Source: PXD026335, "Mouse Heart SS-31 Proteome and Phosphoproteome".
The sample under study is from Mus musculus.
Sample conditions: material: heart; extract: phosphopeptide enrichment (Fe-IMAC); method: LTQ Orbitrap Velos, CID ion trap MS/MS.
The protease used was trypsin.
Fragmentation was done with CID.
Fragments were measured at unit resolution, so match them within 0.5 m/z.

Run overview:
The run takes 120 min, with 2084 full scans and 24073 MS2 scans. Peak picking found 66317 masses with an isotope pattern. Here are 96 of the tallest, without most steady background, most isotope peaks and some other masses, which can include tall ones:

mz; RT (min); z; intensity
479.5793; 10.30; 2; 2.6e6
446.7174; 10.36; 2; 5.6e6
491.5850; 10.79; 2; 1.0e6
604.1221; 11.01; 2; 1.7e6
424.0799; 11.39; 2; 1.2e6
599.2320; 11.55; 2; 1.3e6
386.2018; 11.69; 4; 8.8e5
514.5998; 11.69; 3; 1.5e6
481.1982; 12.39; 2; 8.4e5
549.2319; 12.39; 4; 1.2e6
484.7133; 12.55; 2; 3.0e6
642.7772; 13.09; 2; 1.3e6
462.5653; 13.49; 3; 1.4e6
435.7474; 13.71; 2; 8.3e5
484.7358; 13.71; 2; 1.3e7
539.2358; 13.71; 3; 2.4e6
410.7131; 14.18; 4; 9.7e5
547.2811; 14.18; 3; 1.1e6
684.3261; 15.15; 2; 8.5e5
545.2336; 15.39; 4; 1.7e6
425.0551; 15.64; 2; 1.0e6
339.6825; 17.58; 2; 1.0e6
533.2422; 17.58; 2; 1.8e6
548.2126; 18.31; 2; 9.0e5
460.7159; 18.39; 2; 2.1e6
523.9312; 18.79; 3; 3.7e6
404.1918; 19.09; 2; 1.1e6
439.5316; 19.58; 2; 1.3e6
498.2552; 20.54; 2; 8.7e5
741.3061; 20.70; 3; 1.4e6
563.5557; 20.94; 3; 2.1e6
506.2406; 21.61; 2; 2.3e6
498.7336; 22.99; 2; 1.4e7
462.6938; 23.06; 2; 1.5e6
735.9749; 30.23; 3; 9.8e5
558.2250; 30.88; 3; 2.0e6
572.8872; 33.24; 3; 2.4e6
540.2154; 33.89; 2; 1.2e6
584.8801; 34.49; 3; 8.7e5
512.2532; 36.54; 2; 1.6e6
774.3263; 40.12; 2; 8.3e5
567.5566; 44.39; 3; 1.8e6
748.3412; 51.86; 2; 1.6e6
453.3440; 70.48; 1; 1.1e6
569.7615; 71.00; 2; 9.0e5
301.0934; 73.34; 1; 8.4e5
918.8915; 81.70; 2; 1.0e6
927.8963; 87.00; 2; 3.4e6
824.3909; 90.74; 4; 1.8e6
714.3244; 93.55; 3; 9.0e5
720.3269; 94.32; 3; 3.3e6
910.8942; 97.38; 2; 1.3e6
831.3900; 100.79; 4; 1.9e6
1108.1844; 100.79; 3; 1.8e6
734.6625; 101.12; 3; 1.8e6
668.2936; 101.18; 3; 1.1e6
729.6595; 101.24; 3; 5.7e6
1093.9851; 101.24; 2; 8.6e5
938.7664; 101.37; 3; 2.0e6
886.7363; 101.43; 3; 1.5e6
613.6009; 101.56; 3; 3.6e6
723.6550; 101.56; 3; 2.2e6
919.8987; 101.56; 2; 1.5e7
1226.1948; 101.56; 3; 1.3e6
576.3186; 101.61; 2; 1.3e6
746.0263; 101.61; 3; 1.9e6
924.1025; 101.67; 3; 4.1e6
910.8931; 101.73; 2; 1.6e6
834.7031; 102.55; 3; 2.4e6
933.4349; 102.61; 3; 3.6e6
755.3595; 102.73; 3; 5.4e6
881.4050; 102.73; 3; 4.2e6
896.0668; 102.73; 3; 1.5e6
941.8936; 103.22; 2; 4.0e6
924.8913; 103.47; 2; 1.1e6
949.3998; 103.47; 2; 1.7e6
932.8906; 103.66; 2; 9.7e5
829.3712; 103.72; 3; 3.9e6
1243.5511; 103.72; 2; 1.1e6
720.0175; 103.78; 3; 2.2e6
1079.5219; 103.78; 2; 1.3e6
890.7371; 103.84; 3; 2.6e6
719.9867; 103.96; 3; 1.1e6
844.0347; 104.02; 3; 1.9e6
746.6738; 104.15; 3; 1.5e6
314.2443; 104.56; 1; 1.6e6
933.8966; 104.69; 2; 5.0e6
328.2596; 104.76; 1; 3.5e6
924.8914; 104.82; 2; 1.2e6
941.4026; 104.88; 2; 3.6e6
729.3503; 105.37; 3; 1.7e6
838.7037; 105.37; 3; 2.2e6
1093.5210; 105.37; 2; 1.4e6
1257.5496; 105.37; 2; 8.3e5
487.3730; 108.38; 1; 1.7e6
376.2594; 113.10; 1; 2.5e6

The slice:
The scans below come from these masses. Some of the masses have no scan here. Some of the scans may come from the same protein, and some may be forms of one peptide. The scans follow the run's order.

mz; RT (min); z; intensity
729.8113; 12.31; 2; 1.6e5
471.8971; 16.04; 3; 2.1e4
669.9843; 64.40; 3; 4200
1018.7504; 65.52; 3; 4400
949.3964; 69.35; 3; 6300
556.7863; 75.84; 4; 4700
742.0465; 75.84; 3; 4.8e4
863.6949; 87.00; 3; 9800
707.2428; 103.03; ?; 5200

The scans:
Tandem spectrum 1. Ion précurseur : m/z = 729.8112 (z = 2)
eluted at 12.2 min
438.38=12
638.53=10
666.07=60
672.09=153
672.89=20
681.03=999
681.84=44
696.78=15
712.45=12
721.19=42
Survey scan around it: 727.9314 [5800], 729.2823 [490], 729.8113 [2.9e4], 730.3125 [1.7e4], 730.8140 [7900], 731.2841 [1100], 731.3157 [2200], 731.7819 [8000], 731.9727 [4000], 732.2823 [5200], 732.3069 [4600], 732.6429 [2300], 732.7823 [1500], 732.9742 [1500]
Call: LVTGDRNNS[Phospho]SC[Carbamidomethyl]R (prob. 30%); or LVTGDRNNSS[Phospho]C[Carbamidomethyl]R (prob. 30%)
Source protein: Gap junction alpha-1 protein (Gja1, P23242), if the peptide is right
Fragment assignments, assuming the first:
438.38=12 (?)
638.53=10 (?)
666.07=60 (?)
672.09=153 (?)
672.89=20 (?)
681.03=999 (precursor-H3PO4^2+)
681.84=44 (?)
696.78=15 (?)
712.45=12 (?)
721.19=42 (?)

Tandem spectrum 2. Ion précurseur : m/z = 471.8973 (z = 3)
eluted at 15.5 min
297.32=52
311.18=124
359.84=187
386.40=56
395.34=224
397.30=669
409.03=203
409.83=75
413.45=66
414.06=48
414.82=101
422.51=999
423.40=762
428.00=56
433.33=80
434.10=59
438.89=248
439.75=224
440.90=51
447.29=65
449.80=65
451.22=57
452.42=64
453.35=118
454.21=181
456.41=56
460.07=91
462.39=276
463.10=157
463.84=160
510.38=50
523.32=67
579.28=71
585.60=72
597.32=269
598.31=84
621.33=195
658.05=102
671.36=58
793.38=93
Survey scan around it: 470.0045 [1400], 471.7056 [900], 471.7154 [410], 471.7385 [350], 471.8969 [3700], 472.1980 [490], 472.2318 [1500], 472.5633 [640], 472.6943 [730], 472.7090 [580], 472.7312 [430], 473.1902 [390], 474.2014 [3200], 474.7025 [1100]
Call: T[Phospho]ESKAYGSIIHK (prob. 65%); or TES[Phospho]KAYGSIIHK (prob. 30%)
Source protein: Zinc finger and BTB domain-containing protein 17 (Zbtb17, Q60821)
Fragment assignments, assuming the first:
297.32=52 (?)
311.18=124 (b2)
359.84=187 (?)
386.40=56 (?)
395.34=224 (?)
397.30=669 (y3)
409.03=203 (b7^2+ or y7^2+)
409.83=75 (?)
413.45=66 (?)
414.06=48 (?)
414.82=101 (?)
422.51=999 (?)
423.40=762 (?)
428.00=56 (?)
433.33=80 (?)
434.10=59 (?)
438.89=248 (?)
439.75=224 (?)
440.90=51 (?)
447.29=65 (?)
449.80=65 (?)
451.22=57 (?)
452.42=64 (?)
453.35=118 (?)
454.21=181 (?)
456.41=56 (?)
460.07=91 (?)
462.39=276 (?)
463.10=157 (?)
463.84=160 (?)
510.38=50 (y4)
523.32=67 (?)
579.28=71 (?)
585.60=72 (b11-H3PO4^2+)
597.32=269 (b5 or y5)
598.31=84 (?)
621.33=195 (?)
658.05=102 (?)
671.36=58 (?)
793.38=93 (?)

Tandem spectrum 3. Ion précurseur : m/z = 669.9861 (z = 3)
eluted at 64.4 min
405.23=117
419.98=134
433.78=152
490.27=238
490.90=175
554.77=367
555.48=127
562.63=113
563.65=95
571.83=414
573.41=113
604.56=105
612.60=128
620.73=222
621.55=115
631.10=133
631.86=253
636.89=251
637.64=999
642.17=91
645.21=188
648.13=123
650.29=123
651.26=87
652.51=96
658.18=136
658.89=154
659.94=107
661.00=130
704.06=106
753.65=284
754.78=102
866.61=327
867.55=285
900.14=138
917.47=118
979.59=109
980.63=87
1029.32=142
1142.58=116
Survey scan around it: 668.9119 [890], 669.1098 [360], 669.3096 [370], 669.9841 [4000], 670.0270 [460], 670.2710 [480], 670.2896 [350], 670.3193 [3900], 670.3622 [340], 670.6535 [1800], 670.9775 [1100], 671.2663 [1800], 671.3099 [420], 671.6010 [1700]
Call: VRGELDPVLEDNS[Phospho]VETR (prob. 95%)
Source protein: Latent-transforming growth factor beta-binding protein 2 (Ltbp2, O08999)
Fragment assignments:
405.23=117 (y3)
419.98=134 (?)
433.78=152 (b8^2+)
490.27=238 (b9^2+)
490.90=175 (?)
554.77=367 (b10^2+)
555.48=127 (?)
562.63=113 (?)
563.65=95 (?)
571.83=414 (y9^2+)
573.41=113 (y5-H3PO4)
604.56=105 (?)
612.60=128 (b11^2+ or y10-H2O^2+)
620.73=222 (?)
621.55=115 (?)
631.10=133 (?)
631.86=253 (?)
636.89=251 (?)
637.64=999 (precursor-H3PO4^3+)
642.17=91 (?)
645.21=188 (?)
648.13=123 (?)
650.29=123 (?)
651.26=87 (?)
652.51=96 (?)
658.18=136 (?)
658.89=154 (?)
659.94=107 (?)
661.00=130 (?)
704.06=106 (b13-H3PO4^2+)
753.65=284 (b14-H3PO4^2+)
754.78=102 (?)
866.61=327 (b8)
867.55=285 (?)
900.14=138 (?)
917.47=118 (b16^2+)
979.59=109 (b9)
980.63=87 (?)
1029.32=142 (y8)
1142.58=116 (y9)

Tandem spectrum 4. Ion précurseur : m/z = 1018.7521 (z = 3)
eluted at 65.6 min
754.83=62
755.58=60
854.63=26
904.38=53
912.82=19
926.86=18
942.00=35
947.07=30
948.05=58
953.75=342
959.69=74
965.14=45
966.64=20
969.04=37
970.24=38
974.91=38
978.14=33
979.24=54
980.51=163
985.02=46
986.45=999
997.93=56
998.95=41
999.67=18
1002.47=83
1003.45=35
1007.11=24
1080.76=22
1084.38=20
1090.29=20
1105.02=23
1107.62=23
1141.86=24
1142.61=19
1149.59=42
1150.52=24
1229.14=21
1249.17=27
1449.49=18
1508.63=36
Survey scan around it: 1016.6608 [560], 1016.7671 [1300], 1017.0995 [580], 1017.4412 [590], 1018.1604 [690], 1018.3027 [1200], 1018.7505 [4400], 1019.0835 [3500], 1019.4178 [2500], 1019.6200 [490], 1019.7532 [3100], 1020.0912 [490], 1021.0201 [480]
Call: M[Oxidation]GQAGS[Phospho]TIS[Phospho]NSHAQPFDFPDDSQNAKK (prob. 30%); or M[Oxidation]GQAGS[Phospho]TISNS[Phospho]HAQPFDFPDDSQNAKK (prob. 20%); or M[Oxidation]GQAGS[Phospho]T[Phospho]ISNSHAQPFDFPDDSQNAKK (prob. 15%); or M[Oxidation]GQAGSTIS[Phospho]NS[Phospho]HAQPFDFPDDSQNAKK (prob. 10%)
Source protein: Gap junction alpha-1 protein (Gja1, P23242), if the peptide is right
Fragment assignments, assuming the first:
754.83=62 (y13^2+)
755.58=60 (?)
854.63=26 (y15^2+)
904.38=53 (b17-H3PO4^2+)
912.82=19 (?)
926.86=18 (?)
942.00=35 (?)
947.07=30 (?)
948.05=58 (?)
953.75=342 (b17^2+)
959.69=74 (?)
965.14=45 (?)
966.64=20 (?)
969.04=37 (?)
970.24=38 (?)
974.91=38 (?)
978.14=33 (b18-H3PO4^2+)
979.24=54 (?)
980.51=163 (?)
985.02=46 (?)
986.45=999 (precursor-H3PO4^3+)
997.93=56 (?)
998.95=41 (?)
999.67=18 (?)
1002.47=83 (y9)
1003.45=35 (y9 isotope)
1007.11=24 (?)
1080.76=22 (?)
1084.38=20 (?)
1090.29=20 (?)
1105.02=23 (?)
1107.62=23 (?)
1141.86=24 (?)
1142.61=19 (?)
1149.59=42 (y10)
1150.52=24 (y10 isotope)
1229.14=21 (?)
1249.17=27 (?)
1449.49=18 (?)
1508.63=36 (y13)

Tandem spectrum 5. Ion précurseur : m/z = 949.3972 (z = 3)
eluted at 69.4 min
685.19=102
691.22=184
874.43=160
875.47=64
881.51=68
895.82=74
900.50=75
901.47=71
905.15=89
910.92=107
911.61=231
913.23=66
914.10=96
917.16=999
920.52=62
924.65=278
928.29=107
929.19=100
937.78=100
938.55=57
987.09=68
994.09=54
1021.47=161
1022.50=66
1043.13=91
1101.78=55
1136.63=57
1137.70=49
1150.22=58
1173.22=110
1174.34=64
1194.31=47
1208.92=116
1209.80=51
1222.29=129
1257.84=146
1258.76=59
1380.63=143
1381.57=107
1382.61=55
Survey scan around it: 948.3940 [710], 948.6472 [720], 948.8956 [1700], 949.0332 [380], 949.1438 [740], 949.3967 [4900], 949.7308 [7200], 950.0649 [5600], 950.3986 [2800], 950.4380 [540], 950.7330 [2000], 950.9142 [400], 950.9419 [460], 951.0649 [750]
Call: M[Oxidation]GQAGSTISNS[Phospho]HAQPFDFPDDSQNAK (prob. 45%); or M[Oxidation]GQAGSTIS[Phospho]NSHAQPFDFPDDSQNAK (prob. 25%); or M[Oxidation]GQAGS[Phospho]TISNSHAQPFDFPDDSQNAK (prob. 10%); or M[Oxidation]GQAGST[Phospho]ISNSHAQPFDFPDDSQNAK (prob. 5%)
Source protein: Gap junction alpha-1 protein (Gja1, P23242)
Fragment assignments, assuming the first:
685.19=102 (b14-H3PO4^2+)
691.22=184 (?)
874.43=160 (y8)
875.47=64 (y8 isotope)
881.51=68 (y24^3+)
895.82=74 (?)
900.50=75 (y25^3+)
901.47=71 (?)
905.15=89 (?)
910.92=107 (?)
911.61=231 (?)
913.23=66 (?)
914.10=96 (?)
917.16=999 (precursor-H3PO4^3+)
920.52=62 (?)
924.65=278 (?)
928.29=107 (?)
929.19=100 (?)
937.78=100 (b18-H3PO4^2+)
938.55=57 (?)
987.09=68 (?)
994.09=54 (y18-H3PO4^2+)
1021.47=161 (y9)
1022.50=66 (y9 isotope)
1043.13=91 (y18^2+)
1101.78=55 (b21-H3PO4^2+)
1136.63=57 (y10)
1137.70=49 (y10 isotope)
1150.22=58 (?)
1173.22=110 (y22-H3PO4^2+)
1174.34=64 (?)
1194.31=47 (?)
1208.92=116 (b23-H3PO4^2+ or y23-H3PO4^2+)
1209.80=51 (?)
1222.29=129 (y22^2+)
1257.84=146 (y23^2+ or b23^2+)
1258.76=59 (?)
1380.63=143 (y12)
1381.57=107 (y12 isotope)
1382.61=55 (?)

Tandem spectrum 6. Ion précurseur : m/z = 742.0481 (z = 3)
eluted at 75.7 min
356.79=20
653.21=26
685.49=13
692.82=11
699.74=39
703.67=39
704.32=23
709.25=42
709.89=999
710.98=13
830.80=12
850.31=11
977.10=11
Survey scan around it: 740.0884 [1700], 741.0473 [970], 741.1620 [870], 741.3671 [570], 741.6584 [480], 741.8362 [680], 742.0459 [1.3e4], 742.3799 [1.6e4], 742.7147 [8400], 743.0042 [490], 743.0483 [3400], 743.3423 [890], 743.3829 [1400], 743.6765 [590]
Call: VAAGHELQPLAIVDQRPSS[Phospho]R (prob. 30%); or VAAGHELQPLAIVDQRPS[Phospho]SR (prob. 30%)
Source protein: Gap junction alpha-1 protein (Gja1, P23242), if the peptide is right
Fragment assignments, assuming the first:
356.79=20 (y6-H3PO4^2+)
653.21=26 (?)
685.49=13 (?)
692.82=11 (?)
699.74=39 (?)
703.67=39 (?)
704.32=23 (?)
709.25=42 (y19^3+)
709.89=999 (?)
710.98=13 (?)
830.80=12 (?)
850.31=11 (?)
977.10=11 (?)

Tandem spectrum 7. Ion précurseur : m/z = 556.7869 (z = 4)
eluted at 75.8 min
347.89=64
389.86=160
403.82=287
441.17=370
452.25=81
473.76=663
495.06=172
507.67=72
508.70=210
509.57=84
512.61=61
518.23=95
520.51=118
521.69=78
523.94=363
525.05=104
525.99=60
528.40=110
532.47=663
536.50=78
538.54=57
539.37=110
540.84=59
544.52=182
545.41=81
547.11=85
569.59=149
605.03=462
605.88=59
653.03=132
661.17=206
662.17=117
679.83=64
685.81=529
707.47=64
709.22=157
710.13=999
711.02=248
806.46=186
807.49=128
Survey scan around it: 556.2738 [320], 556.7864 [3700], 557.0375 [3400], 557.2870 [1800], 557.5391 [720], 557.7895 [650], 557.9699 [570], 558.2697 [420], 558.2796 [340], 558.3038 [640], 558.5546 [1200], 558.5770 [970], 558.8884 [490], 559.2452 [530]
Call: VAAGHELQPLAIVDQRPSS[Phospho]R (prob. 45%); or VAAGHELQPLAIVDQRPS[Phospho]SR (prob. 40%)
Source protein: Gap junction alpha-1 protein (Gja1, P23242)
Fragment assignments, assuming the first:
347.89=64 (?)
389.86=160 (?)
403.82=287 (b8^2+ or y10^3+)
441.17=370 (y12-H3PO4^3+ or y11^3+)
452.25=81 (b9^2+)
473.76=663 (y12^3+)
495.06=172 (?)
507.67=72 (?)
508.70=210 (b10^2+)
509.57=84 (?)
512.61=61 (?)
518.23=95 (?)
520.51=118 (y9-H3PO4^2+)
521.69=78 (?)
523.94=363 (?)
525.05=104 (?)
525.99=60 (?)
528.40=110 (?)
532.47=663 (precursor-H3PO4^4+)
536.50=78 (?)
538.54=57 (?)
539.37=110 (?)
540.84=59 (?)
544.52=182 (b11^2+)
545.41=81 (?)
547.11=85 (?)
569.59=149 (?)
605.03=462 (y10^2+)
605.88=59 (?)
653.03=132 (?)
661.17=206 (y12-H3PO4^2+ or y11^2+)
662.17=117 (?)
679.83=64 (?)
685.81=529 (y18^3+)
707.47=64 (?)
709.22=157 (?)
710.13=999 (y12^2+)
711.02=248 (?)
806.46=186 (b8)
807.49=128 (?)

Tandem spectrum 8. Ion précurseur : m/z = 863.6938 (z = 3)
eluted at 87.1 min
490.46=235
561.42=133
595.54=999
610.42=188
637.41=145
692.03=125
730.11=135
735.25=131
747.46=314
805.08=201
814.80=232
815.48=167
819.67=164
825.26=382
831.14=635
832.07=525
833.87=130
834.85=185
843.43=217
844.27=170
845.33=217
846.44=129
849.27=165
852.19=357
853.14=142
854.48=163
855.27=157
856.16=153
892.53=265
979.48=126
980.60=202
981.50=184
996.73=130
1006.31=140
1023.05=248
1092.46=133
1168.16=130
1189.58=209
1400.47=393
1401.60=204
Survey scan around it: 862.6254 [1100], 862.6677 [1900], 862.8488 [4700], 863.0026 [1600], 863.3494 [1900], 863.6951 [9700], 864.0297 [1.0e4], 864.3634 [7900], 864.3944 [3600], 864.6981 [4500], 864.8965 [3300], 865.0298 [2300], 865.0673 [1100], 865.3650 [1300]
Call: YAY[Phospho]FN[Deamidated]GC[Carbamidomethyl]SSPTAPLSPM[Oxidation]SPPGYK (prob. 70%)
Source protein: Gap junction alpha-1 protein (Gja1, P23242), if the peptide is right
Fragment assignments:
490.46=235 (y9^2+)
561.42=133 (y5)
595.54=999 (y11^2+)
610.42=188 (?)
637.41=145 (?)
692.03=125 (b12-H2O^2+)
730.11=135 (y14^2+)
735.25=131 (?)
747.46=314 (?)
805.08=201 (?)
814.80=232 (?)
815.48=167 (?)
819.67=164 (?)
825.26=382 (?)
831.14=635 (?)
832.07=525 (?)
833.87=130 (?)
834.85=185 (?)
843.43=217 (?)
844.27=170 (?)
845.33=217 (?)
846.44=129 (?)
849.27=165 (b15^2+)
852.19=357 (?)
853.14=142 (?)
854.48=163 (?)
855.27=157 (?)
856.16=153 (?)
892.53=265 (y8)
979.48=126 (y9)
980.60=202 (?)
981.50=184 (?)
996.73=130 (?)
1006.31=140 (?)
1023.05=248 (?)
1092.46=133 (y10)
1168.16=130 (?)
1189.58=209 (y11)
1400.47=393 (b12)
1401.60=204 (b12 isotope)

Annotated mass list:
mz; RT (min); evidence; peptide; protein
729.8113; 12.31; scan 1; LVTGDRNNS[Phospho]SC[Carbamidomethyl]R (only a guess); Gja1, if the peptide is right
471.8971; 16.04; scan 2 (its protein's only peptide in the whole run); T[Phospho]ESKAYGSIIHK (site uncertain); Zbtb17 (rests on one peptide)
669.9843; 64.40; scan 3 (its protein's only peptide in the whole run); VRGELDPVLEDNS[Phospho]VETR; Ltbp2 (rests on one peptide)
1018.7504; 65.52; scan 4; M[Oxidation]GQAGS[Phospho]TIS[Phospho]NSHAQPFDFPDDSQNAKK (only a guess); Gja1, if the peptide is right
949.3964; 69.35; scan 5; M[Oxidation]GQAGSTISNS[Phospho]HAQPFDFPDDSQNAK (site uncertain); Gja1
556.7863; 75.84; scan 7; VAAGHELQPLAIVDQRPSS[Phospho]R (site uncertain); Gja1
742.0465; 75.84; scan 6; VAAGHELQPLAIVDQRPSS[Phospho]R (only a guess); Gja1, if the peptide is right
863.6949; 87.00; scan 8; YAY[Phospho]FN[Deamidated]GC[Carbamidomethyl]SSPTAPLSPM[Oxidation]SPPGYK (uncertain); Gja1, if the peptide is right
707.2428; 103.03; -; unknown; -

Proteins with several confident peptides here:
- Scans 5 and 7: 2 peptides of Gap junction alpha-1 protein (Gja1, P23242). These scans cover residues 320-345 and 347-366 of its 382 residues. Scans 1, 4, 6 and 8 may belong here too.